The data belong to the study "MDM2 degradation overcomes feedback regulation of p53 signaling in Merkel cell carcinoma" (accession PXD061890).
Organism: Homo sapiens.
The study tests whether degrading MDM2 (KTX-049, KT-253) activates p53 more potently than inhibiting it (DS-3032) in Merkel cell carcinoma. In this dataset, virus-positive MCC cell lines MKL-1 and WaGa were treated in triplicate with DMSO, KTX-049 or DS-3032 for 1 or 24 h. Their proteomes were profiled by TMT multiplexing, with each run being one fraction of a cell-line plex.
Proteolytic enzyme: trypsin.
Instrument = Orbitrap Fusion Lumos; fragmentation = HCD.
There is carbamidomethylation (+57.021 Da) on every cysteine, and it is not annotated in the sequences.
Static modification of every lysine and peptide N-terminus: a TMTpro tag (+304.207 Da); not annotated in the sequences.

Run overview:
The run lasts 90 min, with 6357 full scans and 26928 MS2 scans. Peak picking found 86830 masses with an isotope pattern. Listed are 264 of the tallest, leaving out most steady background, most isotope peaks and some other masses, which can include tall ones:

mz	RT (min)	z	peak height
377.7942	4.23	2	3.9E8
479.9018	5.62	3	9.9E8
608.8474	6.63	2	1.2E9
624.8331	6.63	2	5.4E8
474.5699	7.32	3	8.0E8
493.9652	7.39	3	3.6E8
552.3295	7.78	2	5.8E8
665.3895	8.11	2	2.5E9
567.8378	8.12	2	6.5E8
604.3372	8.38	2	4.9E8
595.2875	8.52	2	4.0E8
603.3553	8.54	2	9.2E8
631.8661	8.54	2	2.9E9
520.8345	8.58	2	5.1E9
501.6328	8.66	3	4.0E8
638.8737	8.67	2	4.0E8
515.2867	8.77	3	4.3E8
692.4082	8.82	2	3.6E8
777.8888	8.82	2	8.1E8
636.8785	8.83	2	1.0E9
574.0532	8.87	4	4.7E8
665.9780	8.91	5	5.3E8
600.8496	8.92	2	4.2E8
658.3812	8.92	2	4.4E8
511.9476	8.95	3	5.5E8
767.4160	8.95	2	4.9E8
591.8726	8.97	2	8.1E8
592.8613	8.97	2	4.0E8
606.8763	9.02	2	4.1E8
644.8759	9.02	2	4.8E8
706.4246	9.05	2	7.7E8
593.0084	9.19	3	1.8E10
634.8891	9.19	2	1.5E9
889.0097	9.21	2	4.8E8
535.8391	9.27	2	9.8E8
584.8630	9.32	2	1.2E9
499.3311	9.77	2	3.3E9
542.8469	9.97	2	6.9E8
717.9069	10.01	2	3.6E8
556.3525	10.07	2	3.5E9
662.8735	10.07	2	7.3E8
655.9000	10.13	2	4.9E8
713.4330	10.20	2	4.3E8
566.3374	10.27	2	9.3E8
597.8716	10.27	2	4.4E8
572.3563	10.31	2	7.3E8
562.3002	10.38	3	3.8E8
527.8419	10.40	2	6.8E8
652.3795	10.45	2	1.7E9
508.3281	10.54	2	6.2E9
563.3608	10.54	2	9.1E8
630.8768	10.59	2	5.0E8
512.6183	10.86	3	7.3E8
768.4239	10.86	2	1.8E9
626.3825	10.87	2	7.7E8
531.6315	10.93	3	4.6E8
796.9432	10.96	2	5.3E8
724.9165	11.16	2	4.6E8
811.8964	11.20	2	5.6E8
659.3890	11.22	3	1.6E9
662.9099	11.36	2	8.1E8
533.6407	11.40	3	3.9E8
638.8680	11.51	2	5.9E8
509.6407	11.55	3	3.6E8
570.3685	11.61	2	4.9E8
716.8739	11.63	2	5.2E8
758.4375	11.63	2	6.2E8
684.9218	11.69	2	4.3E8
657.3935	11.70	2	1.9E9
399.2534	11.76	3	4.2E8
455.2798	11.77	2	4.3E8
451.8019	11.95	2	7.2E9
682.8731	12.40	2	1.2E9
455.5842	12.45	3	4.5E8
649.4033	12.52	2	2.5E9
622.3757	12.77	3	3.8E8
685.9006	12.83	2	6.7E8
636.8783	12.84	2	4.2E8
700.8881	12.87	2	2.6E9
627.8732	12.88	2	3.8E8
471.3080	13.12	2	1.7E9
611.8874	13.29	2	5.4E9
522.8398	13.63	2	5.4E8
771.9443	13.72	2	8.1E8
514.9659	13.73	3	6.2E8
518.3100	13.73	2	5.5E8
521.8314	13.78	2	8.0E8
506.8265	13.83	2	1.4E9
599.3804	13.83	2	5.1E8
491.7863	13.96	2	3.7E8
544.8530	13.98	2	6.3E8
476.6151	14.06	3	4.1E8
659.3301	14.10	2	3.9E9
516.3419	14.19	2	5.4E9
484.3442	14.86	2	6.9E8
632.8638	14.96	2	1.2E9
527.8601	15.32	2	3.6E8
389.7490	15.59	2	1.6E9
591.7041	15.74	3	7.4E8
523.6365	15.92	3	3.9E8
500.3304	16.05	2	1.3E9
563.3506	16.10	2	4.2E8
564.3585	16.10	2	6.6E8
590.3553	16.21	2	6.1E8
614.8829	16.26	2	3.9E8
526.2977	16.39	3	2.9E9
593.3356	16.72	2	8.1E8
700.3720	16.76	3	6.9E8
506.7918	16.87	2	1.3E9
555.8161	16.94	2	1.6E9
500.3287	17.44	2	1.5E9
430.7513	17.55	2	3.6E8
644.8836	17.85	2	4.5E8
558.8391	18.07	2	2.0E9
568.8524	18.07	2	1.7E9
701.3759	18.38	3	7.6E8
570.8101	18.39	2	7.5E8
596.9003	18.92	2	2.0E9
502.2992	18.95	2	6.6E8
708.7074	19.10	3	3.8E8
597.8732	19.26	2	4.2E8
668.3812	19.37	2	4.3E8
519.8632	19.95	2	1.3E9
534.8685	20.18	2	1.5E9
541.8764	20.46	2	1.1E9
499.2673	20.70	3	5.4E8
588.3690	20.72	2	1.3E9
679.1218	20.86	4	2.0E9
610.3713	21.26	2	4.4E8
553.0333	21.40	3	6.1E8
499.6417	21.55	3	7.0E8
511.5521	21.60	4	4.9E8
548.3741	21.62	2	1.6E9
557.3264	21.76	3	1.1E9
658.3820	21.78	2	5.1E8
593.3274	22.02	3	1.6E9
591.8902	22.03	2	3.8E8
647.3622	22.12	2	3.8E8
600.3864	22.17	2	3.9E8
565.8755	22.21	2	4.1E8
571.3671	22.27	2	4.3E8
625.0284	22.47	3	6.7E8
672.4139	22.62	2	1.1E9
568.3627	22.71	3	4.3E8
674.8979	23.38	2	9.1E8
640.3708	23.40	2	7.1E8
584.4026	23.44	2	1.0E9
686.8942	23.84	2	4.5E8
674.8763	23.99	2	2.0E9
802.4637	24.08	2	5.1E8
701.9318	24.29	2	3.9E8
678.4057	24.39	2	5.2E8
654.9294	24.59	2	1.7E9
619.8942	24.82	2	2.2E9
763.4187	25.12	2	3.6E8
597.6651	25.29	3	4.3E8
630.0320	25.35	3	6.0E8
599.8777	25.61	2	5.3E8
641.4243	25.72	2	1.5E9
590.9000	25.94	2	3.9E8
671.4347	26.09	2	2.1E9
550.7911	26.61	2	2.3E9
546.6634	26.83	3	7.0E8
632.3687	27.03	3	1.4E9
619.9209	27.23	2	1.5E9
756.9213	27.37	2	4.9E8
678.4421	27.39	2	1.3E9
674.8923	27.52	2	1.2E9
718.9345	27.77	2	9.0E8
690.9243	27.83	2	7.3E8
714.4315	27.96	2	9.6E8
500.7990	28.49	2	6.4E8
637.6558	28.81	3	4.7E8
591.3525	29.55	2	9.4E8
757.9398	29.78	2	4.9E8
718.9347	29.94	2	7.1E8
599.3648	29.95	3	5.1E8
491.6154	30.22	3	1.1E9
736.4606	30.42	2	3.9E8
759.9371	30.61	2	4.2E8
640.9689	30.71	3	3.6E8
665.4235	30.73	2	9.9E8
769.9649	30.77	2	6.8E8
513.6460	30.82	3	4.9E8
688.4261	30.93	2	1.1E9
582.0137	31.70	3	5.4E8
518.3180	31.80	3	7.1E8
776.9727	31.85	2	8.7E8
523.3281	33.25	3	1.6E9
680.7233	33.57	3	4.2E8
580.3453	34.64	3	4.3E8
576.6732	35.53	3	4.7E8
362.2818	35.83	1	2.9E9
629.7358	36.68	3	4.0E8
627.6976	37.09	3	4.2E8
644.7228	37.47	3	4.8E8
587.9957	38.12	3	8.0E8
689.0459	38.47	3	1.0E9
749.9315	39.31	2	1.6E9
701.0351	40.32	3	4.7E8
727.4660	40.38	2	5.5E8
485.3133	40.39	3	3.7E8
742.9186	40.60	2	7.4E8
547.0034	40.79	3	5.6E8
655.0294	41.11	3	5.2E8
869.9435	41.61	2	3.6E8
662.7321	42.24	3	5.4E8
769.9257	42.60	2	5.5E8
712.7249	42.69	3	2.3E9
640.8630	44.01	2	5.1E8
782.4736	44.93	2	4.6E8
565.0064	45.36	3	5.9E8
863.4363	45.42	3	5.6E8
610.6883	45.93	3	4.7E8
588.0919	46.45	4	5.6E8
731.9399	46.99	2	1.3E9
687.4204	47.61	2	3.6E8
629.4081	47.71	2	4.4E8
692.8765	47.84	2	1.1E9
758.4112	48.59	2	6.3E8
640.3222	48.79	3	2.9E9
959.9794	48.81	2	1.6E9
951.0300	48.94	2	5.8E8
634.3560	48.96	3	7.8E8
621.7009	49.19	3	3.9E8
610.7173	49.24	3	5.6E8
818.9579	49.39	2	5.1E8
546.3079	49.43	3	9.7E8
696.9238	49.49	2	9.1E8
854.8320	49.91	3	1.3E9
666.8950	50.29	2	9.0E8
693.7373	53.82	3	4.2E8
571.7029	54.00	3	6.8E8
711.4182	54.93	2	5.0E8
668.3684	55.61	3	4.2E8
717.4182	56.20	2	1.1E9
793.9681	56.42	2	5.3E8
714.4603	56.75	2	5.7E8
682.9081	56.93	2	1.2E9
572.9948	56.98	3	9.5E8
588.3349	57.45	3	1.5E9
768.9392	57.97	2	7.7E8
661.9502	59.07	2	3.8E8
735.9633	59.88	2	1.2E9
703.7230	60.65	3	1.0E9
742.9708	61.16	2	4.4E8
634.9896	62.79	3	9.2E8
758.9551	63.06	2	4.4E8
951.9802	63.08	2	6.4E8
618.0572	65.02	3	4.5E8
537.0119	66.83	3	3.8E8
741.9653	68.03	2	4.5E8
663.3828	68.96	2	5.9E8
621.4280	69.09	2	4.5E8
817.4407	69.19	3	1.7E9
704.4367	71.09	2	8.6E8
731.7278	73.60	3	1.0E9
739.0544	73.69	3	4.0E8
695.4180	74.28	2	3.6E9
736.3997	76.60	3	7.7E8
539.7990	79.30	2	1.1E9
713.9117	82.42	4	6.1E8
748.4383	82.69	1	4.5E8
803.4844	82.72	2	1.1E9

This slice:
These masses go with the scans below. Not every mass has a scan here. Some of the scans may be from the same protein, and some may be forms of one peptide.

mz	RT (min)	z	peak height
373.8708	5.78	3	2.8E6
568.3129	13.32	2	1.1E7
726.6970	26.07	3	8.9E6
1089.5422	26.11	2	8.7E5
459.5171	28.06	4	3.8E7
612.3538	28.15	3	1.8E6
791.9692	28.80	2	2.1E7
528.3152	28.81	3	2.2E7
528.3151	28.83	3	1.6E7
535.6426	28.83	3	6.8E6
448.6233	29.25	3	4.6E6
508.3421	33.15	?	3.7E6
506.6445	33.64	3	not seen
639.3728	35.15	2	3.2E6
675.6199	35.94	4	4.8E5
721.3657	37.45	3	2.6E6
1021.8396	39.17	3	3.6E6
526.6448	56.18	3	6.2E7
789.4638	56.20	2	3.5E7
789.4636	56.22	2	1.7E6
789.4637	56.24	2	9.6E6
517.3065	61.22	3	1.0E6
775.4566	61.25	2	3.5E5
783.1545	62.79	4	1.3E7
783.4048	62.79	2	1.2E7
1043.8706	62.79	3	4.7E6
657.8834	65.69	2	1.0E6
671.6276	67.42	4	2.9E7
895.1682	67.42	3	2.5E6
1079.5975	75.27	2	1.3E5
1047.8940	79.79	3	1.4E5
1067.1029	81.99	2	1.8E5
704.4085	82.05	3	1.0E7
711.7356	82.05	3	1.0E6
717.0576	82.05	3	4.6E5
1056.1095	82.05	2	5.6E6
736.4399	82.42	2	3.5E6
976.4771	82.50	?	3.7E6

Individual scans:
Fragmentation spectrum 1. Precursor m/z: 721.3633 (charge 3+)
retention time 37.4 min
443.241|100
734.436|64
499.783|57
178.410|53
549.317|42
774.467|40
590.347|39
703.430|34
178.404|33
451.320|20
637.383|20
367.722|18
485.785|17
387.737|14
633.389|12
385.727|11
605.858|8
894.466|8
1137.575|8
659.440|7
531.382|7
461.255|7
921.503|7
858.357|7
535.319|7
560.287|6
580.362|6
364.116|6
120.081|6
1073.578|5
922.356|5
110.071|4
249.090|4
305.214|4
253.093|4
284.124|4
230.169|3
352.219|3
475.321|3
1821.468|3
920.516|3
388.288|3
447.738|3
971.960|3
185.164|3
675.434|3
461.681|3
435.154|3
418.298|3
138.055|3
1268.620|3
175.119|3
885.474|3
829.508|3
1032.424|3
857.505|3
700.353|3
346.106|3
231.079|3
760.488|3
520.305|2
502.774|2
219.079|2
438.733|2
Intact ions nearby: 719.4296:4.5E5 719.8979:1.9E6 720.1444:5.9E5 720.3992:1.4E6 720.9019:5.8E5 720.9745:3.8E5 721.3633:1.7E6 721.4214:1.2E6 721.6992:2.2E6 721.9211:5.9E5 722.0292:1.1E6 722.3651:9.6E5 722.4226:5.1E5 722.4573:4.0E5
Proposed peptides:
1. GLDIAM(ox)TDMCPGEK [very high, 99%]
Source protein: Peptidyl-prolyl cis-trans isomerase FKBP7 (FKBP7, Q9Y680)
Annotated peaks: 734.436 (y4+); 774.467 (b5+); 590.347 (b3+); 703.430 (b4+); 451.320 (y1+); 637.383 (y3+); 367.722 (y4++); 894.466 (y5+); 1137.575 (b8+); 921.503 (b6+); 580.362 (y2+); 364.116 (M(ox)TD internal); 1073.578 (b8-CH4SO+); 305.214 (intact tag); 284.124 (PGE internal); 475.321 (b2+); 447.738 (y5++); 675.434 (a4+); 435.154 (AM(ox)TD internal); 1268.620 (b9+); 857.505 (b6-CH4SO+); 346.106 (M(ox)TD-H2O internal); 438.733 (y5-H2O++)

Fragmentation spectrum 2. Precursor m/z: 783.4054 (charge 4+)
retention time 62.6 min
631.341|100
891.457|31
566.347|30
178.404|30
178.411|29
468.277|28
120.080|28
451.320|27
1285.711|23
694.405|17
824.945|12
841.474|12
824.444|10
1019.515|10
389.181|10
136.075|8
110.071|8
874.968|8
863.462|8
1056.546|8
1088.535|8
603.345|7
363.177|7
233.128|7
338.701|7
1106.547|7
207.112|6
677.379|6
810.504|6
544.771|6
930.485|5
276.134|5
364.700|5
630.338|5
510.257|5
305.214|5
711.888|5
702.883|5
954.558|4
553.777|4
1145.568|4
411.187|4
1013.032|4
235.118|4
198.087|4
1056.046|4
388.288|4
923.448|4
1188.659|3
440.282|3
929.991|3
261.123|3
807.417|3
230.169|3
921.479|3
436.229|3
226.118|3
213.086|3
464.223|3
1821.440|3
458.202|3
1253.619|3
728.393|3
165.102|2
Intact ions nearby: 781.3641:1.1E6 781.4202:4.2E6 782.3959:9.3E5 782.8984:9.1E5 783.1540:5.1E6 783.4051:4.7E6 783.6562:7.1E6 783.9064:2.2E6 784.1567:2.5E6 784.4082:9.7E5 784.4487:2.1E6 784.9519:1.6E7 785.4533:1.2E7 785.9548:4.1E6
Proposed peptides:
1. YYPYQSFQTPQHPSFLFQDK picked at isotope +1 [high, 95%]
Source protein: Galectin-3-binding protein (LGALS3BP, Q08380)
Annotated peaks: 631.341 (b2+); 891.457 (b4+); 566.347 (y2+); 468.277 (b1+); 120.080 (imm F); 451.320 (y1+); 1285.711 (y8+); 694.405 (y3+); 824.945 (y11++ iso1); 841.474 (y4+); 824.444 (y11++); 1019.515 (b5+); 389.181 (PYQ internal); 136.075 (imm Y); 110.071 (imm H); 874.968 (y12++); 863.462 (a4+); 1056.546 (y15++ iso1); 1088.535 (b15++); 603.345 (a2+); 363.177 (PQH internal); 233.128 (YP-CO internal); 338.701 (y3-H2O++); 1106.547 (b6+); 677.379 (y3-NH3+); 930.485 (y13-NH3++); 276.134 (FQ internal); 305.214 (intact tag); 711.888 (y9++); 702.883 (y9-H2O++); 954.558 (y5+); 235.118 (HP internal); 1056.046 (y15++); 1188.659 (y7+); 440.282 (a1+); 929.991 (y13-H2O++); 261.123 (YP internal); 226.118 (PQ internal); 464.223 (TPQH internal); 1253.619 (b7+); 728.393 (b3+)

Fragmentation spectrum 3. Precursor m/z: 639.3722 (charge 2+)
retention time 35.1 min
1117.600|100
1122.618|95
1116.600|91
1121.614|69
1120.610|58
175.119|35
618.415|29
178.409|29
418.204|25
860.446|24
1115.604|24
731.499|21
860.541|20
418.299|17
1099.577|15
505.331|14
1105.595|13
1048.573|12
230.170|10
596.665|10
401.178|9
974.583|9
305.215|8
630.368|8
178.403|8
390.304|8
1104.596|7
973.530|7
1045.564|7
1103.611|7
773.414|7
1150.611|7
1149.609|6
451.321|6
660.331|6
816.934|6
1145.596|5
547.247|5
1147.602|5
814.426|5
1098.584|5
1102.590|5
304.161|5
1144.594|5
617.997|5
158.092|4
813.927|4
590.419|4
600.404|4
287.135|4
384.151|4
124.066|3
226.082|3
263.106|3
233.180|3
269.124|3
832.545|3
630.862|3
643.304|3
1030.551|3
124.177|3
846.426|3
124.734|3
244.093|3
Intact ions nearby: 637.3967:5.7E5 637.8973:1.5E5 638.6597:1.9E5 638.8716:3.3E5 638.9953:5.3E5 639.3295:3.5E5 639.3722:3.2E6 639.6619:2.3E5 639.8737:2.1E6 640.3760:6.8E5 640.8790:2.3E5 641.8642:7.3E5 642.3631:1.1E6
Proposed peptides:
1. LSLLENER [very high, 99%]
Source protein: Ankyrin repeat domain-containing protein 24 (ANKRD24, Q8TF21)
Annotated peaks: 175.119 (y1+); 618.415 (b3+); 418.204 (y3+); 860.446 (y7+); 731.499 (b4+); 860.541 (b5+); 418.299 (b1+); 505.331 (b2+); 401.178 (y3-NH3+); 974.583 (b6+); 305.215 (intact tag); 630.368 (prec-H2O++); 390.304 (a1+); 773.414 (y6+); 660.331 (y5+); 547.247 (y4+); 304.161 (y2+); 158.092 (y1-NH3+); 590.419 (a3+); 600.404 (b3-H2O+); 287.135 (y2-NH3+); 832.545 (a5+); 630.862 (prec-NH3++); 643.304 (y5-NH3+)

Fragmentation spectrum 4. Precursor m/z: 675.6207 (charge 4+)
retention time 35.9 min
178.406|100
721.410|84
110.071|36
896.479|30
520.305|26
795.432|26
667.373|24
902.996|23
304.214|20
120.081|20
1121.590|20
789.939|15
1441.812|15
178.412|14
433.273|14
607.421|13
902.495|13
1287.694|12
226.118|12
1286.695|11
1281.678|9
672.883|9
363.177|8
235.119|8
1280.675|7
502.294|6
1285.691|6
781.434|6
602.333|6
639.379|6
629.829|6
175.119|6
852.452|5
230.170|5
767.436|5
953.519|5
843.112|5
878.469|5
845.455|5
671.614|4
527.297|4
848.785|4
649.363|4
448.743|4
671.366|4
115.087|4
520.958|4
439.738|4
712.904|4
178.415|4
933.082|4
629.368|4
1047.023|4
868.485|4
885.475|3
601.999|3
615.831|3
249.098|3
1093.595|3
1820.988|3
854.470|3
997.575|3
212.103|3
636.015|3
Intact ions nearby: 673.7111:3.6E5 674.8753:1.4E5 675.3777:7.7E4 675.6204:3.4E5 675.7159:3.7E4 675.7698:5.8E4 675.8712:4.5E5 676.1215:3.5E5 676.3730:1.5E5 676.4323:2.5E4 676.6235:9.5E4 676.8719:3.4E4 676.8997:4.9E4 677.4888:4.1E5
Proposed peptides:
1. QSFQTPQHPSFLFQDKR [very high, 99%]
Source protein: Galectin-3-binding protein (LGALS3BP, Q08380)
Annotated peaks: 721.410 (y9++); 110.071 (imm H); 896.479 (b5+); 520.305 (b2+); 795.432 (b4+); 667.373 (b3+); 902.996 (y12++ iso1); 304.214 (y2++); 120.081 (imm F); 1121.590 (b7+); 789.939 (y10++); 1441.812 (y9+); 433.273 (b1+); 607.421 (y2+); 902.495 (y12++); 226.118 (PQ internal); 672.883 (y8++); 363.177 (PQH internal); 235.119 (HP internal); 502.294 (b2-H2O+); 602.333 (y12+++ iso1); 639.379 (a3+); 629.829 (b8++); 175.119 (y1+); 767.436 (a4+); 878.469 (b5-H2O+); 845.455 (y11-NH3++); 671.614 (prec-NH3++++ iso1); 649.363 (b3-H2O+); 671.366 (prec-NH3++++); 629.368 (y7++); 1047.023 (b15++); 868.485 (a5+); 601.999 (y12+++); 1093.595 (a7+); 997.575 (y5+)

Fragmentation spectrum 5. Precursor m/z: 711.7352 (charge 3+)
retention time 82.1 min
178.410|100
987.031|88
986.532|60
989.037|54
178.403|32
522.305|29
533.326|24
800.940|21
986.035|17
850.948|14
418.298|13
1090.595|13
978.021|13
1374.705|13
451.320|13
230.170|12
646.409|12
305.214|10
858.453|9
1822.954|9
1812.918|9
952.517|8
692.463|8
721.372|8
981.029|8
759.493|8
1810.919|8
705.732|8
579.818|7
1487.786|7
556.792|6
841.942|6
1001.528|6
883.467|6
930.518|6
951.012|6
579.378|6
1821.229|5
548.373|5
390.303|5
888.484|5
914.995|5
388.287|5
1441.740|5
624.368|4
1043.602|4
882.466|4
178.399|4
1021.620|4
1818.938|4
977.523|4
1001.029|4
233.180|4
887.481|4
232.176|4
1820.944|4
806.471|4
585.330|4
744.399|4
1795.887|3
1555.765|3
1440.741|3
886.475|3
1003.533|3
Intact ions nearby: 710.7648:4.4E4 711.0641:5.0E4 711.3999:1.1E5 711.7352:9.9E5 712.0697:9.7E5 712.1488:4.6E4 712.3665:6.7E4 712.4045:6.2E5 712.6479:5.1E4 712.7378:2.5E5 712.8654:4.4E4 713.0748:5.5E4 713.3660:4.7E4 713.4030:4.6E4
Proposed peptides:
1. LDIISEDISELQK, carrying a sodium ion in place of a proton (+21.982 Da) at an undetermined site [high, 90%]
Source protein: Nucleoporin p54 (NUP54, Q7Z3B4)
Annotated peaks: 522.305 (y6++); 533.326 (b2+); 800.940 (y11++); 418.298 (b1+); 1090.595 (b7+); 1374.705 (y9+); 451.320 (y1+); 646.409 (b3+); 305.214 (intact tag); 858.453 (y12++); 692.463 (y3+); 759.493 (b4+); 705.732 (prec-H2O+++); 579.818 (y7++); 1487.786 (y10+); 930.518 (y5+); 579.378 (y2+); 390.303 (a1+); 1441.740 (b10+); 1043.602 (y6+); 744.399 (y10++)

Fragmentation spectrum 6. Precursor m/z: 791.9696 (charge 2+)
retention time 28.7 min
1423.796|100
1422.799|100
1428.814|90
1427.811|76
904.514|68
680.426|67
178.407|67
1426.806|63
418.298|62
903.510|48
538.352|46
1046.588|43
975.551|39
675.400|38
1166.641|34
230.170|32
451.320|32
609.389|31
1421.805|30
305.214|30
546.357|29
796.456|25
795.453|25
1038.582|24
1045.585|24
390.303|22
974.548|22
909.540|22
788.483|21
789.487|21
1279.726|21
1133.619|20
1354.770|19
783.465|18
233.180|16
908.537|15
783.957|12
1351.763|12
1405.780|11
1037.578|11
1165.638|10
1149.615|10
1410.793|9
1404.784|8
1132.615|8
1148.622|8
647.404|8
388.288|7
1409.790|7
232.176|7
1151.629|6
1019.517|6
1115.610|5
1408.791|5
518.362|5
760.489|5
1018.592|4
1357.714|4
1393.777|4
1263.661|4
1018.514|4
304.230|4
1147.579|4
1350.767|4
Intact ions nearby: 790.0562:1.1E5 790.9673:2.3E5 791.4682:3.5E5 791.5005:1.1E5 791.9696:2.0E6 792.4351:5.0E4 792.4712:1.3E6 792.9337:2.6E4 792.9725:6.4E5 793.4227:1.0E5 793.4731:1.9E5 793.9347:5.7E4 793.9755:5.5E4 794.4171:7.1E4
Proposed peptides:
1. LQELDAASK [very high, 99%]
Source protein: Clathrin light chain B (CLTB, P09497)
Annotated peaks: 680.426 (y4+); 418.298 (b1+); 903.510 (b5+); 538.352 (y2+); 675.400 (b3+); 451.320 (y1+); 609.389 (y3+); 305.214 (intact tag); 546.357 (b2+); 796.456 (y5+ iso1); 795.453 (y5+); 1045.585 (b7+); 390.303 (a1+); 974.548 (b6+); 788.483 (b4+); 789.487 (b4+ iso1); 908.537 (y6+); 1037.578 (y7+); 1165.638 (y8+); 1132.615 (b8+); 1148.622 (y8-NH3+); 647.404 (a3+); 518.362 (a2+); 760.489 (a4+)

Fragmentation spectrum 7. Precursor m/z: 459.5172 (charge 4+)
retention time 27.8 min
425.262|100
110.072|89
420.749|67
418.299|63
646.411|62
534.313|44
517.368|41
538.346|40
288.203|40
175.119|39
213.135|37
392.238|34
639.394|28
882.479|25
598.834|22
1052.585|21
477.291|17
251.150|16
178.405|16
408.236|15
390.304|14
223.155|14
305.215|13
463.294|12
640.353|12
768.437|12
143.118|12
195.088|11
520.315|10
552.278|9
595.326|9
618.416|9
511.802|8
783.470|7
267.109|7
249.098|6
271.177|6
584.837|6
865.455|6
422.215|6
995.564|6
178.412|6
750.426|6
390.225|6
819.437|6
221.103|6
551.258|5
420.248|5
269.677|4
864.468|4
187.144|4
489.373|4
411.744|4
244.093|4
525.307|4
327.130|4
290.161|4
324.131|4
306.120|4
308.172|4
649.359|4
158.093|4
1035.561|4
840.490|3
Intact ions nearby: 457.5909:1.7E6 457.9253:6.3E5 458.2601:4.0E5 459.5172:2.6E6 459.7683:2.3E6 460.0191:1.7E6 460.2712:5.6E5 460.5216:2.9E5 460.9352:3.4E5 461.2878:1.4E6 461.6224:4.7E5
Proposed peptides:
1. LVEHGLNETIHIR [very high, 99%]
Source protein: Nucleoporin p54 (NUP54, Q7Z3B4)
Annotated peaks: 425.262 (y3+); 110.072 (imm H); 420.749 (b5++); 418.299 (b1+); 646.411 (b3+); 534.313 (b7++); 517.368 (b2+); 538.346 (y4+); 288.203 (y2+); 175.119 (y1+); 213.135 (y3++); 392.238 (b4++); 639.394 (y5+); 882.479 (y7+); 598.834 (b8++); 1052.585 (y9+); 477.291 (b6++); 251.150 (IH internal); 408.236 (y3-NH3+); 390.304 (a1+); 223.155 (IH-CO internal); 305.215 (intact tag); 640.353 (b9-H2O++); 768.437 (y6+); 195.088 (HG internal); 595.326 (y10++); 618.416 (a3+); 783.470 (b4+); 267.109 (EH internal); 249.098 (EH-H2O internal); 271.177 (y2-NH3+); 865.455 (y7-NH3+); 422.215 (HGLN internal); 995.564 (y8+); 750.426 (y6-H2O+); 269.677 (y4++); 864.468 (y7-H2O+); 489.373 (a2+); 411.744 (b5-H2O++); 244.093 (NE internal); 525.307 (b7-H2O++); 324.131 (EHG internal); 306.120 (EHG-H2O internal); 308.172 (HGL internal); 649.359 (b9++); 158.093 (y1-NH3+); 1035.561 (y9-NH3+); 840.490 (b5+)

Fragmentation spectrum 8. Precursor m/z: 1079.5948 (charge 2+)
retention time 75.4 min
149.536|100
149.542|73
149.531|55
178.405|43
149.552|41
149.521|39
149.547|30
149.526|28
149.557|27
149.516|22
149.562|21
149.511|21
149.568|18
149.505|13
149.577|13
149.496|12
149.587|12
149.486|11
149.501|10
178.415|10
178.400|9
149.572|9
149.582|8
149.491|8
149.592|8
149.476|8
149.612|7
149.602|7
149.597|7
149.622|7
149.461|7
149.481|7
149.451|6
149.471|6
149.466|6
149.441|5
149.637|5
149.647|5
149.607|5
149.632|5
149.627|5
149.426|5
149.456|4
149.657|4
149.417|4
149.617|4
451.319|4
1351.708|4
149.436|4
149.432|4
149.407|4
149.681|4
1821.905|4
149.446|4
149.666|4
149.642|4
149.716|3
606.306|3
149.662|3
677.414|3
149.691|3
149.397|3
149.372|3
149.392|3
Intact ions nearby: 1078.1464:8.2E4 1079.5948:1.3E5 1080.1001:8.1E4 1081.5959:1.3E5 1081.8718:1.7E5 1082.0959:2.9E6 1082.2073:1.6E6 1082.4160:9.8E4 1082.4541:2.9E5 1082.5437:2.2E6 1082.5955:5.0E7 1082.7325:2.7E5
Proposed peptides:
1. EGDTVGFLLDLNEK [low, 60%]
2. something unlisted [low, 40%]
Source protein: RING finger and SPRY domain-containing protein 1 (RSPRY1, Q96DX4), if the peptide is right
Annotated peaks: 451.319 (y1+); 1351.708 (b10+); 606.306 (b3+)

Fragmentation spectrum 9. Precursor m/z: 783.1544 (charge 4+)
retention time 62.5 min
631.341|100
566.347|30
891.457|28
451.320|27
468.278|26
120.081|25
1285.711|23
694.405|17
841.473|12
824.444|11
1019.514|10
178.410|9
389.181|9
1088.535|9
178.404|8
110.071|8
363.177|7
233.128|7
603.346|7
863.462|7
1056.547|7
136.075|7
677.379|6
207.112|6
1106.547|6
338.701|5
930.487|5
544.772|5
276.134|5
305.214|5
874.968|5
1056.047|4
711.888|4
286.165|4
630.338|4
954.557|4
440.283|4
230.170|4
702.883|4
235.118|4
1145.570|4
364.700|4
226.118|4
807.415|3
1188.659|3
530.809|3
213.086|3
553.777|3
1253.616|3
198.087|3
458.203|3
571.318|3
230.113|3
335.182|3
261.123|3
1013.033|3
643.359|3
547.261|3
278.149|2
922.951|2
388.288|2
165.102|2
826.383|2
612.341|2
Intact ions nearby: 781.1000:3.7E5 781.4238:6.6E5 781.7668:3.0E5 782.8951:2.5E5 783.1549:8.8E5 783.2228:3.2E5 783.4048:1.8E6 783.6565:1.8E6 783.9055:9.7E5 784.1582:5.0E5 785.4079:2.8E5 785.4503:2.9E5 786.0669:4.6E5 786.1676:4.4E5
Proposed peptides:
1. YYPYQSFQTPQHPSFLFQDK [very high, 99%]
Source protein: Galectin-3-binding protein (LGALS3BP, Q08380)
Annotated peaks: 631.341 (b2+); 566.347 (y2+); 891.457 (b4+); 451.320 (y1+); 468.278 (b1+); 120.081 (imm F); 1285.711 (y8+); 694.405 (y3+); 841.473 (y4+); 824.444 (y11++); 1019.514 (b5+); 389.181 (PYQ internal); 1088.535 (b15++); 110.071 (imm H); 363.177 (PQH internal); 233.128 (YP-CO internal); 603.346 (a2+); 863.462 (a4+); 1056.547 (y15++ iso1); 136.075 (imm Y); 677.379 (y3-NH3+); 1106.547 (b6+); 338.701 (y3-H2O++); 930.487 (y13-NH3++); 276.134 (FQ internal); 305.214 (intact tag); 874.968 (y12++); 1056.047 (y15++); 711.888 (y9++); 954.557 (y5+); 440.283 (a1+); 702.883 (y9-H2O++); 235.118 (HP internal); 226.118 (PQ internal); 1188.659 (y7+); 1253.616 (b7+); 230.113 (QT internal); 261.123 (YP internal); 643.359 (y8++); 547.261 (PQHPS internal); 922.951 (b12++)

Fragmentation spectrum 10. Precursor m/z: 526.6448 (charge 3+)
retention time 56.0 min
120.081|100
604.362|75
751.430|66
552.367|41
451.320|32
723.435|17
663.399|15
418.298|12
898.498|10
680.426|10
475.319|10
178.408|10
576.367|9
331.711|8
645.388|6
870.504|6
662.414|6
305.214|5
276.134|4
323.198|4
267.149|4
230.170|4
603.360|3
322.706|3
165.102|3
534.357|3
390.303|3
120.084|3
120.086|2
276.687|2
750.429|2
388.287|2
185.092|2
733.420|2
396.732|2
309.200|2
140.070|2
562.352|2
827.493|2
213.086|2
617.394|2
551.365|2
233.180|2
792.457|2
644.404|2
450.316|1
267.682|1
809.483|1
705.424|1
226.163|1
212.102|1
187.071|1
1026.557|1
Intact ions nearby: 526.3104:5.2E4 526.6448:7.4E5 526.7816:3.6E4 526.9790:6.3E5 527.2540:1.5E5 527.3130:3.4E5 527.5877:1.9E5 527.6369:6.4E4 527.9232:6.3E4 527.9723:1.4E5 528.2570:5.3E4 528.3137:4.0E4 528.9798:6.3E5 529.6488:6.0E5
Proposed peptides:
1. LGEFFQTK [very high, 99%]
Source protein: 116 kDa U5 small nuclear ribonucleoprotein component (EFTUD2, Q15029)
Annotated peaks: 120.081 (imm F); 604.362 (b3+); 751.430 (b4+); 552.367 (y2+); 451.320 (y1+); 723.435 (a4+); 663.399 (y3-NH3+); 418.298 (b1+); 898.498 (b5+); 680.426 (y3+); 475.319 (b2+); 576.367 (a3+); 331.711 (y3-H2O++); 870.504 (a5+); 662.414 (y3-H2O+); 305.214 (intact tag); 276.134 (FQ internal); 534.357 (y2-H2O+); 390.303 (a1+); 276.687 (y2++); 733.420 (b4-H2O+); 827.493 (y4+); 267.682 (y2-H2O++); 809.483 (y4-H2O+); 226.163 (y1++); 187.071 (GE internal); 1026.557 (b6+)

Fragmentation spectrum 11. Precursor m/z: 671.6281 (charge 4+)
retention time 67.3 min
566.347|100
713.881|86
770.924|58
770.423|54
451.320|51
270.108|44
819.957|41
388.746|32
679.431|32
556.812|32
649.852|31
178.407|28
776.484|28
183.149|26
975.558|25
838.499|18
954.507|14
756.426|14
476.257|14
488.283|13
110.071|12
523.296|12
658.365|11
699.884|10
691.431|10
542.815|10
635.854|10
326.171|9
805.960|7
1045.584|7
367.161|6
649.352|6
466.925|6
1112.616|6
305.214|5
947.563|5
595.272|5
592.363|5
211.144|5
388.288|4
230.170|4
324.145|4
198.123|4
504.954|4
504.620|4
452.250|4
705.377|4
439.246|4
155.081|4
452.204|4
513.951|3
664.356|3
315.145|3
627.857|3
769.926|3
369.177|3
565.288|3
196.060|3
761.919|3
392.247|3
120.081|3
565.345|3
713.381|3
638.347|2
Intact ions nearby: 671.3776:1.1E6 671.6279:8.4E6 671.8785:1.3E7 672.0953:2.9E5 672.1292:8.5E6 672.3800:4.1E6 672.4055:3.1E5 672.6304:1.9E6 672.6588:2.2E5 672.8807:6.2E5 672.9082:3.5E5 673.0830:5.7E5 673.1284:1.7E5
Proposed peptides:
1. SLSVFHHWQIVPGDPLDK [very high, 99%]
Source protein: 116 kDa U5 small nuclear ribonucleoprotein component (EFTUD2, Q15029)
Annotated peaks: 566.347 (y2+); 713.881 (b9++); 770.924 (b10++ iso1); 770.423 (b10++); 451.320 (y1+); 270.108 (PGD internal); 819.957 (b11++); 388.746 (y4++); 679.431 (y3+); 556.812 (b7++); 649.852 (b8++); 776.484 (y4+); 183.149 (PL-CO internal); 975.558 (b6+); 838.499 (b5+); 954.507 (b14++); 476.257 (b9+++); 488.283 (b6++); 110.071 (imm H); 523.296 (y7++); 691.431 (b4+); 326.171 (DPL internal); 1045.584 (y7+); 367.161 (PGDP internal); 1112.616 (b7+); 305.214 (intact tag); 947.563 (a6+); 595.272 (PGDPLD internal); 592.363 (b3+); 211.144 (PL internal); 324.145 (HW internal); 155.081 (PG internal); 452.204 (HWQ internal); 513.951 (b10+++); 315.145 (WQ internal); 369.177 (VPGD internal); 565.288 (HWQI internal); 392.247 (b1+); 120.081 (imm F)

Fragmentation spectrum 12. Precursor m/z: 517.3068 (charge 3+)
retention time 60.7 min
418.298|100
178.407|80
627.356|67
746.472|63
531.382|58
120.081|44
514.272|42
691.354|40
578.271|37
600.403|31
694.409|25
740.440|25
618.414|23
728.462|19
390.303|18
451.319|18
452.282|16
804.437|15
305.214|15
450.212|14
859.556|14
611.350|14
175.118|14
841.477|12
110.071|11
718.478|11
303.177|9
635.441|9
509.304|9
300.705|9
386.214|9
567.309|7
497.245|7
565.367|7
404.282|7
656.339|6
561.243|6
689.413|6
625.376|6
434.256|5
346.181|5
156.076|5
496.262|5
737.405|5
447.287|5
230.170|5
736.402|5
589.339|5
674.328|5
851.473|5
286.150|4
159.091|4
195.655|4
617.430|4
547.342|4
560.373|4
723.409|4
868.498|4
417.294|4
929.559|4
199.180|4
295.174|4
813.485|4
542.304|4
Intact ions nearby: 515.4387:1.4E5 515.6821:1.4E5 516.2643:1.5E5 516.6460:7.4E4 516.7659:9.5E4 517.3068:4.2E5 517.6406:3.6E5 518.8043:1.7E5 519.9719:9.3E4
Proposed peptides:
1. ILSQILQM(ox)QR [very high, 99%]
Source protein: Ankyrin repeat domain-containing protein 24 (ANKRD24, Q8TF21)
Annotated peaks: 418.298 (b1+); 627.356 (y5-CH4SO+); 746.472 (b4+); 531.382 (b2+); 514.272 (y4-CH4SO+); 691.354 (y5+); 578.271 (y4+); 600.403 (b3-H2O+); 740.440 (y6-CH4SO+); 618.414 (b3+); 728.462 (b4-H2O+); 390.303 (a1+); 804.437 (y6+); 305.214 (intact tag); 450.212 (y3+); 859.556 (b5+); 175.118 (y1+); 718.478 (a4+); 303.177 (y2+); 386.214 (y3-CH4SO+); 561.243 (y4-NH3+); 346.181 (y5++); 674.328 (y5-NH3+); 286.150 (y2-NH3+); 868.498 (y7-CH4SO+)

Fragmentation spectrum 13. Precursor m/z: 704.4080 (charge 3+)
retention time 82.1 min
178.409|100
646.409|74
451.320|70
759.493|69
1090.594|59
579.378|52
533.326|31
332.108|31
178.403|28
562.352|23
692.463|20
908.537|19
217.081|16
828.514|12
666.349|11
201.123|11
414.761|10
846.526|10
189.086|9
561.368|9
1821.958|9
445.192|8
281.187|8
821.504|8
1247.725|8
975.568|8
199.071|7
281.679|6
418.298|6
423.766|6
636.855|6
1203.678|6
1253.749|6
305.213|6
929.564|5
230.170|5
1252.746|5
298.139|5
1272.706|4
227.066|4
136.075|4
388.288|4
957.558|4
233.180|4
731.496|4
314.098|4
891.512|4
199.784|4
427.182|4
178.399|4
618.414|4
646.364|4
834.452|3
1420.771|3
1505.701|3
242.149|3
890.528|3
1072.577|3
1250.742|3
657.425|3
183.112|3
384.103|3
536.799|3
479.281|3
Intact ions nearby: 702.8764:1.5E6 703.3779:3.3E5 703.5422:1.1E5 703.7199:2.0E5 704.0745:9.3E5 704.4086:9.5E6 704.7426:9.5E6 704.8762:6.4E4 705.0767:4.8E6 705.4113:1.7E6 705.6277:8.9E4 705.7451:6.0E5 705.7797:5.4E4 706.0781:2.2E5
Relative to scan 5, the neutral mass is about 21.98 Da lighter. Recurring here: scan 5's b1+, b2+, b3+, b4+, b7+, y1+, y2+ and y3+. Moved by the same mass: scan 5's y5+ to 908.537.
Proposed peptides:
1. LDIISEDISELQK [very high, 99%]
Source protein: Nucleoporin p54 (NUP54, Q7Z3B4)
Annotated peaks: 646.409 (b3+); 451.320 (y1+); 759.493 (b4+); 1090.594 (b7+); 579.378 (y2+); 533.326 (b2+); 332.108 (SED internal); 562.352 (y2-NH3+); 692.463 (y3+); 908.537 (y5+); 217.081 (SE internal); 828.514 (b5-H2O+); 201.123 (IS internal); 846.526 (b5+); 189.086 (SE-CO internal); 561.368 (y2-H2O+); 445.192 (ISED internal); 821.504 (y4+); 975.568 (b6+); 199.071 (SE-H2O internal); 281.679 (y2-NH3++); 418.298 (b1+); 1203.678 (b8+); 305.213 (intact tag); 1272.706 (b9-H2O+); 957.558 (b6-H2O+); 731.496 (a4+); 314.098 (SED-H2O internal); 891.512 (y5-NH3+); 618.414 (a3+); 242.149 (LQ internal); 890.528 (y5-H2O+); 1072.577 (b7-H2O+); 183.112 (IS-H2O internal)

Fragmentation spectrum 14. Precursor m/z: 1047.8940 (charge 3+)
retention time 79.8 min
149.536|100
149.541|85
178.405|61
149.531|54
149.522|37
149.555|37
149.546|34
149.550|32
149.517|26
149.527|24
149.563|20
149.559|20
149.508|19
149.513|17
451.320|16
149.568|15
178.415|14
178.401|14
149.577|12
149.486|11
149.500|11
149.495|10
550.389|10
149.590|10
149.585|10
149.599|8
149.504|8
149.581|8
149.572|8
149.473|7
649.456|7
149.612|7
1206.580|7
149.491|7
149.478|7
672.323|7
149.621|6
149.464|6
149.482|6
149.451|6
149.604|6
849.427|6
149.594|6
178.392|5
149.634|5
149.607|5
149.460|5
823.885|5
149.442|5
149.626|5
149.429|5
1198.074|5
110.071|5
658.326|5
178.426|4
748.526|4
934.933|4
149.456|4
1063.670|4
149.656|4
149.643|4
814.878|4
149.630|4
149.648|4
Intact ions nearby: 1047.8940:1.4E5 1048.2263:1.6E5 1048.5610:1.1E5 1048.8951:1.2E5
Proposed peptides:
1. TDEQALEDHFSSFGPISEVVVVK [high, 90%]
Source protein: RNA-binding protein 3 (RBM3, P98179)
Annotated peaks: 451.320 (y1+); 550.389 (y2+); 649.456 (y3+); 1206.580 (b8+); 672.323 (b9++); 849.427 (b5+); 823.885 (b12-H2O++); 110.071 (imm H); 748.526 (y4+); 934.933 (b14++); 1063.670 (y7+)

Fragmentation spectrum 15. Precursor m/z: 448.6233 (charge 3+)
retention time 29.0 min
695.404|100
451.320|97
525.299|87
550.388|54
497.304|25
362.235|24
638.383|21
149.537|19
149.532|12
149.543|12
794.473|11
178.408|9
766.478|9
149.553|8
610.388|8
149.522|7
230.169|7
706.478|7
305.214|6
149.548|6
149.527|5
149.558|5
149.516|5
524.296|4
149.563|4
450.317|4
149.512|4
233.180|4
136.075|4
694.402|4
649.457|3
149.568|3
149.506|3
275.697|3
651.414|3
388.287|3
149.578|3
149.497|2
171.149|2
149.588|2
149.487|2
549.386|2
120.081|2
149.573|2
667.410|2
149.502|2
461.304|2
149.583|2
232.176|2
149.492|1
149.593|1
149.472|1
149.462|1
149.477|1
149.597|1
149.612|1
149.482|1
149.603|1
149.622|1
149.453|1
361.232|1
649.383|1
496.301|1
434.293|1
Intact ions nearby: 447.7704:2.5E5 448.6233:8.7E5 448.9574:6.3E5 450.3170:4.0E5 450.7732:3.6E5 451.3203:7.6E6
Proposed peptides:
1. GYIGVVK [very high, 99%]
Source protein: Transcription elongation factor SPT5 (SUPT5H, O00267)
Annotated peaks: 695.404 (b4+); 451.320 (y1+); 525.299 (b2+); 550.388 (y2+); 497.304 (a2+); 362.235 (b1+); 638.383 (b3+); 794.473 (b5+); 766.478 (a5+); 610.388 (a3+); 706.478 (y4+); 305.214 (intact tag); 136.075 (imm Y); 649.457 (y3+); 275.697 (y2++); 667.410 (a4+); 434.293 (y1-NH3+)

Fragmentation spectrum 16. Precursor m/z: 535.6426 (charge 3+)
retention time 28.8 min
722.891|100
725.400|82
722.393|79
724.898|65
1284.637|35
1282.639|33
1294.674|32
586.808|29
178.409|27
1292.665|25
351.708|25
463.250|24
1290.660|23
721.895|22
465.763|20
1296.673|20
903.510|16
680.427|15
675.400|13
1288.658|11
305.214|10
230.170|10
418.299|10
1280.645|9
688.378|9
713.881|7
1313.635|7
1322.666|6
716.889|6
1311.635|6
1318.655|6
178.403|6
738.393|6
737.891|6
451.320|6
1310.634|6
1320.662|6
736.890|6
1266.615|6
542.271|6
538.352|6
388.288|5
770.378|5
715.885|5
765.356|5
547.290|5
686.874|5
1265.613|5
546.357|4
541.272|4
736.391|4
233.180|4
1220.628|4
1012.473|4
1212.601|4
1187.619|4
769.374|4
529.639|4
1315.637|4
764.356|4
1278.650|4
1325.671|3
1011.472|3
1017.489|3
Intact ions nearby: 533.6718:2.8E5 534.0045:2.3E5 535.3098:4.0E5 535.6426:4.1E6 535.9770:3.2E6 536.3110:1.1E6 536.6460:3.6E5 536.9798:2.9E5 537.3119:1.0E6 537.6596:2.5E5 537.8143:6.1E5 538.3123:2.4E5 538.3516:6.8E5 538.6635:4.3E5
Proposed peptides:
1. LQELDAASK and a sodium ion in place of a proton (+21.982 Da), position not fixed by the fragments [low, 40%]
2. something unlisted [low, 60%]
Source protein: Clathrin light chain B (CLTB, P09497), if the peptide is right
Annotated peaks: 465.763 (y6++); 680.427 (y4+); 675.400 (b3+); 305.214 (intact tag); 418.299 (b1+); 451.320 (y1+); 538.352 (y2+); 546.357 (b2+); 1187.619 (y8+); 529.639 (prec-H2O+++)

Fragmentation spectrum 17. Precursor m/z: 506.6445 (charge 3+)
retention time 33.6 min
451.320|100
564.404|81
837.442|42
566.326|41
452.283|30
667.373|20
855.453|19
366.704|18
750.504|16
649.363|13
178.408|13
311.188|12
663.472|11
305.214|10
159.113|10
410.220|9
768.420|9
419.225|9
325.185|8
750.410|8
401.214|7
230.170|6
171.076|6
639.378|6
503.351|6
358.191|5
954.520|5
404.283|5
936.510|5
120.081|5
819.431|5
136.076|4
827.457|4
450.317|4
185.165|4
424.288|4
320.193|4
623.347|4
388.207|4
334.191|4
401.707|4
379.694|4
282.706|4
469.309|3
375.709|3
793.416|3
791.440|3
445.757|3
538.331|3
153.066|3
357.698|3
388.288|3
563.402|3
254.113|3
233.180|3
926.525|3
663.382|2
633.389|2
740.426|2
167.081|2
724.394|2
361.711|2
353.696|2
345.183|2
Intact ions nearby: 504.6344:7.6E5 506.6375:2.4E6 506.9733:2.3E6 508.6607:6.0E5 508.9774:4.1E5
Proposed peptides:
1. FNTTSVIK [very high, 99%]
Source protein: 116 kDa U5 small nuclear ribonucleoprotein component (EFTUD2, Q15029)
Annotated peaks: 451.320 (y1+); 564.404 (y2+); 837.442 (b5-H2O+); 566.326 (b2+); 452.283 (b1+); 667.373 (b3+); 855.453 (b5+); 750.504 (y4+); 649.363 (b3-H2O+); 663.472 (y3+); 305.214 (intact tag); 768.420 (b4+); 750.410 (b4-H2O+); 639.378 (a3+); 954.520 (b6+); 936.510 (b6-H2O+); 120.081 (imm F); 827.457 (a5+); 424.288 (a1+); 282.706 (y2++); 538.331 (a2+); 926.525 (a6+); 740.426 (a4+)

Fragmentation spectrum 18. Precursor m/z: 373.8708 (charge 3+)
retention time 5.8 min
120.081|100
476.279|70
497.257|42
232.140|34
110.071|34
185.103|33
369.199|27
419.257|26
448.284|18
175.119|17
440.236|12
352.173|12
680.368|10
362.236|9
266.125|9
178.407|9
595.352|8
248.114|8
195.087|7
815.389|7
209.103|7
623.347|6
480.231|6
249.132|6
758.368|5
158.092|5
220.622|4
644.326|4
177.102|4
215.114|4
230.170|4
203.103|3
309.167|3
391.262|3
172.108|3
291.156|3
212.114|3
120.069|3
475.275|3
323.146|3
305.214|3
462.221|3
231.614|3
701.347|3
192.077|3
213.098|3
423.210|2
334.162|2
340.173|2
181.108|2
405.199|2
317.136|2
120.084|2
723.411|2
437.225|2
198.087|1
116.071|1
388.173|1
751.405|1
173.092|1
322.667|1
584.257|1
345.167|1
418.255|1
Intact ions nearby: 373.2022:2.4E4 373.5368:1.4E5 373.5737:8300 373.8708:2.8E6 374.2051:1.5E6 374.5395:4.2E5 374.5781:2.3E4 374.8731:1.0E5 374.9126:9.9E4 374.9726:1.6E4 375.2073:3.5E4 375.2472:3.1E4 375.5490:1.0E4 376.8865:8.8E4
Proposed peptides:
1. GGGFGAHGR [very high, 99%]
Source protein: RNA-binding protein 3 (RBM3, P98179)
Annotated peaks: 120.081 (imm F); 476.279 (b3+); 497.257 (y5+); 232.140 (y2+); 110.071 (imm H); 185.103 (y3++); 369.199 (y3+); 419.257 (b2+); 448.284 (a3+); 175.119 (y1+); 440.236 (y4+); 352.173 (y3-NH3+); 680.368 (b5+); 362.236 (b1+); 266.125 (GAH internal); 595.352 (a4+); 195.087 (HG internal); 209.103 (AH internal); 623.347 (b4+); 480.231 (y5-NH3+); 249.132 (y5++); 758.368 (y8+); 158.092 (y1-NH3+); 220.622 (y4++); 644.326 (y6+); 215.114 (y2-NH3+); 391.262 (a2+); 323.146 (GAHG internal); 305.214 (intact tag); 701.347 (y7+); 423.210 (y4-NH3+); 181.108 (AH-CO internal); 723.411 (a6+); 751.405 (b6+); 322.667 (y6++)

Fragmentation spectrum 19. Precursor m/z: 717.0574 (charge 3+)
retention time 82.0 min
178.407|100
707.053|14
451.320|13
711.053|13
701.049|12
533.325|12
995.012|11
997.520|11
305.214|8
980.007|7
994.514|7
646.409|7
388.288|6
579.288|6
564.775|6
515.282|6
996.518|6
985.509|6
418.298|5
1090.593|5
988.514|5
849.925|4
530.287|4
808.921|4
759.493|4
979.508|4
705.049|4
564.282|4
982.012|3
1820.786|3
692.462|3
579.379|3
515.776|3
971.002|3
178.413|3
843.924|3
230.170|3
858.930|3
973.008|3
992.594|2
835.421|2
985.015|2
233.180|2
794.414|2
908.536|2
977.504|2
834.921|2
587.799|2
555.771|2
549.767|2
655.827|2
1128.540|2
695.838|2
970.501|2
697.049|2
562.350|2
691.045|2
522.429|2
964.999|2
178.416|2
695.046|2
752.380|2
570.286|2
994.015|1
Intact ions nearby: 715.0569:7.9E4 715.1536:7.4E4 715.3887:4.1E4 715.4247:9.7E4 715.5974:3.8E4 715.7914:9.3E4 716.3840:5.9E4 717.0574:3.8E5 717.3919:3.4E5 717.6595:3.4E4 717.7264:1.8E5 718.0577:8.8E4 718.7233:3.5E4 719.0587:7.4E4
Compared with scan 13, the neutral mass is about 37.95 Da heavier. Recurring here: that scan's b1+, b2+, b3+, b4+, y1+, y2+, y3+ and y5+. Shifted by that mass: that scan's b7+ to 1128.540.
Proposed peptides:
1. LDIISEDISELQK and a calcium ion in place of two protons (+37.947 Da), position not fixed by the fragments [high, 90%]
Source protein: Nucleoporin p54 (NUP54, Q7Z3B4)
Annotated peaks: 451.320 (y1+); 711.053 (prec-H2O+++); 533.325 (b2+); 305.214 (intact tag); 646.409 (b3+); 579.288 (y7-NH3++); 418.298 (b1+); 808.921 (y11++); 759.493 (b4+); 692.462 (y3+); 579.379 (y2+); 908.536 (y5+); 587.799 (y7++); 1128.540 (b7+); 695.838 (y9++); 562.350 (y2-NH3+); 752.380 (y10++)

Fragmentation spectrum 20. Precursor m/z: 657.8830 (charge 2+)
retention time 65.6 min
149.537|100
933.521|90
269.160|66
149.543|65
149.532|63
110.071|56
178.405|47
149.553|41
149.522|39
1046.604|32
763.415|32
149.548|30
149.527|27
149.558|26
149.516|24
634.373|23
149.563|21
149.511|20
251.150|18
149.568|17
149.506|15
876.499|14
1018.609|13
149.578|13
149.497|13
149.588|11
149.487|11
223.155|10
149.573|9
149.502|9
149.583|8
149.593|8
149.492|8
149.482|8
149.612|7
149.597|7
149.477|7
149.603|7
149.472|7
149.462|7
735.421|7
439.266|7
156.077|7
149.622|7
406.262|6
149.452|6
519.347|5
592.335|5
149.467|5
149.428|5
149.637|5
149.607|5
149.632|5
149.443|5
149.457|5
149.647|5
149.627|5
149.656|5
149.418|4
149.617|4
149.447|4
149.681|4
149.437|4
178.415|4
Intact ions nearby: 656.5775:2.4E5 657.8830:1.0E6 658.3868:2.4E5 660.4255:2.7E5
Proposed peptides:
1. TLDELGIHL [very high, 99%]
Source protein: 116 kDa U5 small nuclear ribonucleoprotein component (EFTUD2, Q15029)
Annotated peaks: 933.521 (b6+); 269.160 (y2+); 110.071 (imm H); 1046.604 (b7+); 763.415 (b4+); 634.373 (b3+); 251.150 (y2-H2O+); 876.499 (b5+); 1018.609 (a7+); 735.421 (a4+); 439.266 (y4+); 406.262 (b1+); 519.347 (b2+); 592.335 (b8++)

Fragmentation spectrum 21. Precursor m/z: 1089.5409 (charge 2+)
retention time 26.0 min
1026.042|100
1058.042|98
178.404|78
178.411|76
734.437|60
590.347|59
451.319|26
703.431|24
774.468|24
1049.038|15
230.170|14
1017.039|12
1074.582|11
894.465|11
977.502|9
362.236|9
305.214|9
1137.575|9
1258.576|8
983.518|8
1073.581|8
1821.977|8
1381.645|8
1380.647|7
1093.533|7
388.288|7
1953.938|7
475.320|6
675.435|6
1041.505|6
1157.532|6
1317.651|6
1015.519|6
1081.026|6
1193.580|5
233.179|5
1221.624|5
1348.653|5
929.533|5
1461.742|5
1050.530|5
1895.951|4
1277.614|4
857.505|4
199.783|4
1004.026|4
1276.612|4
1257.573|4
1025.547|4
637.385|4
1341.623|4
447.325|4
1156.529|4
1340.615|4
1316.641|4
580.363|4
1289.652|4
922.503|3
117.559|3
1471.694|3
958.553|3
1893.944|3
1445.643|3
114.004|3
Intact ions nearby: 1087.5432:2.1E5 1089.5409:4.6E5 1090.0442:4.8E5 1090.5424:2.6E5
Against scan 1, the neutral mass is about 16.00 Da heavier. Shared peaks include scan 1's b4+, b5+, b8+, y1+, y2+, y3+, y4+ and y5+.
Proposed peptides:
1. GLDIAM(ox)TDM(ox)CPGEK [very high, 99%]
Source protein: Peptidyl-prolyl cis-trans isomerase FKBP7 (FKBP7, Q9Y680)
Annotated peaks: 734.437 (y4+); 590.347 (b3+); 451.319 (y1+); 703.431 (b4+); 774.468 (b5+); 894.465 (y5+); 977.502 (y6-CH4SO+); 362.236 (b1+); 305.214 (intact tag); 1137.575 (b8+); 1073.581 (b8-CH4SO+); 1381.645 (b10-CH4SO+ iso1); 1380.647 (b10-CH4SO+); 475.320 (b2+); 675.435 (a4+); 1041.505 (y6+); 1081.026 (prec-NH3++); 1193.580 (y8-CH4SO+); 857.505 (b6-CH4SO+); 1257.573 (y8+); 637.385 (y3+); 1341.623 (y9-CH4SO+ iso1); 447.325 (a2+); 1156.529 (y7+); 1340.615 (y9-CH4SO+); 580.363 (y2+); 958.553 (b7-CH4SO+)

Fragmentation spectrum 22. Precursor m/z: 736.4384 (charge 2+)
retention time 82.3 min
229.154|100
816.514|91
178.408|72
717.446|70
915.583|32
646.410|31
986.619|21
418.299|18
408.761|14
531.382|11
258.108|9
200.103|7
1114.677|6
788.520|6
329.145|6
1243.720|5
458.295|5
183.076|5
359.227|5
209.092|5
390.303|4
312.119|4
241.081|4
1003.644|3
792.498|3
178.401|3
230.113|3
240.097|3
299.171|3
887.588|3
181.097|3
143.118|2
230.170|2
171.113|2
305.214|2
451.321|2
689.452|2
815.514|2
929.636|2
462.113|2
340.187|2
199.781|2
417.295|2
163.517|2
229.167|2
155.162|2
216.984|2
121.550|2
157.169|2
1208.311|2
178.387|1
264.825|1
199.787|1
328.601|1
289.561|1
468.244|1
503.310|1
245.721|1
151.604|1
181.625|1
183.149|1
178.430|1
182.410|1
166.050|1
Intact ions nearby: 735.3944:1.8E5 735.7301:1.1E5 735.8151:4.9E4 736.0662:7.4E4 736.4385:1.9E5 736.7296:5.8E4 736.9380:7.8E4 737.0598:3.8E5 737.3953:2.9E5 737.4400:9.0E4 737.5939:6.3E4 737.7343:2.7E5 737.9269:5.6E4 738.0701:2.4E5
Proposed peptides:
1. ILDAVVAQEPL [very high, 99%]
Source protein: 116 kDa U5 small nuclear ribonucleoprotein component (EFTUD2, Q15029)
Annotated peaks: 229.154 (y2+); 816.514 (b5+); 717.446 (b4+); 915.583 (b6+); 646.410 (b3+); 986.619 (b7+); 418.299 (b1+); 531.382 (b2+); 258.108 (QE internal); 200.103 (AQ internal); 1114.677 (b8+); 788.520 (a5+); 329.145 (AQE internal); 1243.720 (b9+); 390.303 (a1+); 230.113 (QE-CO internal); 240.097 (QE-H2O internal); 299.171 (VAQ internal); 887.588 (a6+); 143.118 (AV-CO internal); 171.113 (AV internal); 305.214 (intact tag); 689.452 (a4+); 340.187 (y3-H2O+); 468.244 (y4-H2O+)

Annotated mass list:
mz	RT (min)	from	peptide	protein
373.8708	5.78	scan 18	GGGFGAHGR	RBM3
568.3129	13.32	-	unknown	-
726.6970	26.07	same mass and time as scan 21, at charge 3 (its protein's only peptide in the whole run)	GLDIAM(ox)TDM(ox)CPGEK	FKBP7 (rests on one peptide)
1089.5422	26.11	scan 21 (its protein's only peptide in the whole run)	GLDIAM(ox)TDM(ox)CPGEK	FKBP7 (rests on one peptide)
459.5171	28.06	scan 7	LVEHGLNETIHIR	NUP54
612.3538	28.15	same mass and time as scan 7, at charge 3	LVEHGLNETIHIR	NUP54
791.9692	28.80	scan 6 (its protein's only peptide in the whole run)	LQELDAASK	CLTB (rests on one peptide)
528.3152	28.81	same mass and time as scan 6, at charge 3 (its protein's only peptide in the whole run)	LQELDAASK	CLTB (rests on one peptide)
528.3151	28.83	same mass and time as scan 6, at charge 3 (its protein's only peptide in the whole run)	LQELDAASK	CLTB (rests on one peptide)
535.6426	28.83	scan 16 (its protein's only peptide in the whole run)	LQELDAASK with a sodium ion in place of a proton (+21.982 Da) (unlocalised) (only a guess)	CLTB, if the peptide is right (rests on one peptide)
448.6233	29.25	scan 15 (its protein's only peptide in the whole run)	GYIGVVK	SUPT5H (rests on one peptide)
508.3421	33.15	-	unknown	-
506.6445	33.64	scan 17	FNTTSVIK	EFTUD2
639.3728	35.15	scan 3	LSLLENER	ANKRD24
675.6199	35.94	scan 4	QSFQTPQHPSFLFQDKR	LGALS3BP
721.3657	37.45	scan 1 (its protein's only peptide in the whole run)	GLDIAM(ox)TDMCPGEK	FKBP7 (rests on one peptide)
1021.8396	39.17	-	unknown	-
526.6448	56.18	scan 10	LGEFFQTK	EFTUD2
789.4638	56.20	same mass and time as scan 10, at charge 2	LGEFFQTK	EFTUD2
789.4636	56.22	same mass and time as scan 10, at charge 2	LGEFFQTK	EFTUD2
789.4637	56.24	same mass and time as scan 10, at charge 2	LGEFFQTK	EFTUD2
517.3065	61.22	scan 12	ILSQILQM(ox)QR	ANKRD24
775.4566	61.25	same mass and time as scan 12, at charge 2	ILSQILQM(ox)QR	ANKRD24
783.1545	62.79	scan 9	YYPYQSFQTPQHPSFLFQDK	LGALS3BP
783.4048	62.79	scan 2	YYPYQSFQTPQHPSFLFQDK picked at isotope +1	LGALS3BP
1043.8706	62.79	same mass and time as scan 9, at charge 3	YYPYQSFQTPQHPSFLFQDK	LGALS3BP
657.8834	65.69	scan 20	TLDELGIHL	EFTUD2
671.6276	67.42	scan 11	SLSVFHHWQIVPGDPLDK	EFTUD2
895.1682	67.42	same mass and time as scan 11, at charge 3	SLSVFHHWQIVPGDPLDK	EFTUD2
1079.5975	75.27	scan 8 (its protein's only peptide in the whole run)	EGDTVGFLLDLNEK (uncertain)	RSPRY1, if the peptide is right (rests on one peptide)
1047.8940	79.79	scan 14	TDEQALEDHFSSFGPISEVVVVK	RBM3
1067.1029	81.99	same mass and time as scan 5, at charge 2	LDIISEDISELQK with a sodium ion in place of a proton (+21.982 Da); the site is not settled	NUP54
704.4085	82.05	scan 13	LDIISEDISELQK	NUP54
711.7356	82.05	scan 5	LDIISEDISELQK and a sodium ion in place of a proton (+21.982 Da), position not fixed by the fragments	NUP54
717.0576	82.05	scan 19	LDIISEDISELQK with a calcium ion in place of two protons (+37.947 Da); the site is not settled	NUP54
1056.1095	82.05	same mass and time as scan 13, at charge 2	LDIISEDISELQK	NUP54
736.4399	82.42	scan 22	ILDAVVAQEPL	EFTUD2
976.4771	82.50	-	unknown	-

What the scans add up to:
- Scans 2, 4 and 9: 2 peptides of Galectin-3-binding protein (LGALS3BP, Q08380). These scans cover residues 455-475 of its 585 residues.
- Scans 3 and 12: 2 peptides of Ankyrin repeat domain-containing protein 24 (ANKRD24, Q8TF21). These scans cover residues 395-402 and 1131-1140 of its 1146 residues.
- Scans 5, 7, 13 and 19: 2 peptides of Nucleoporin p54 (NUP54, Q7Z3B4). These scans cover residues 351-363 and 490-502 of its 507 residues.
- Scans 10, 11, 17, 20 and 22: 5 peptides of 116 kDa U5 small nuclear ribonucleoprotein component (EFTUD2, Q15029). These scans cover residues 395-403, 582-589, 714-721, 791-801 and 897-914 of its 972 residues.
- Scans 14 and 18: 2 peptides of RNA-binding protein 3 (RBM3, P98179). These scans cover residues 17-39 and 91-99 of its 157 residues.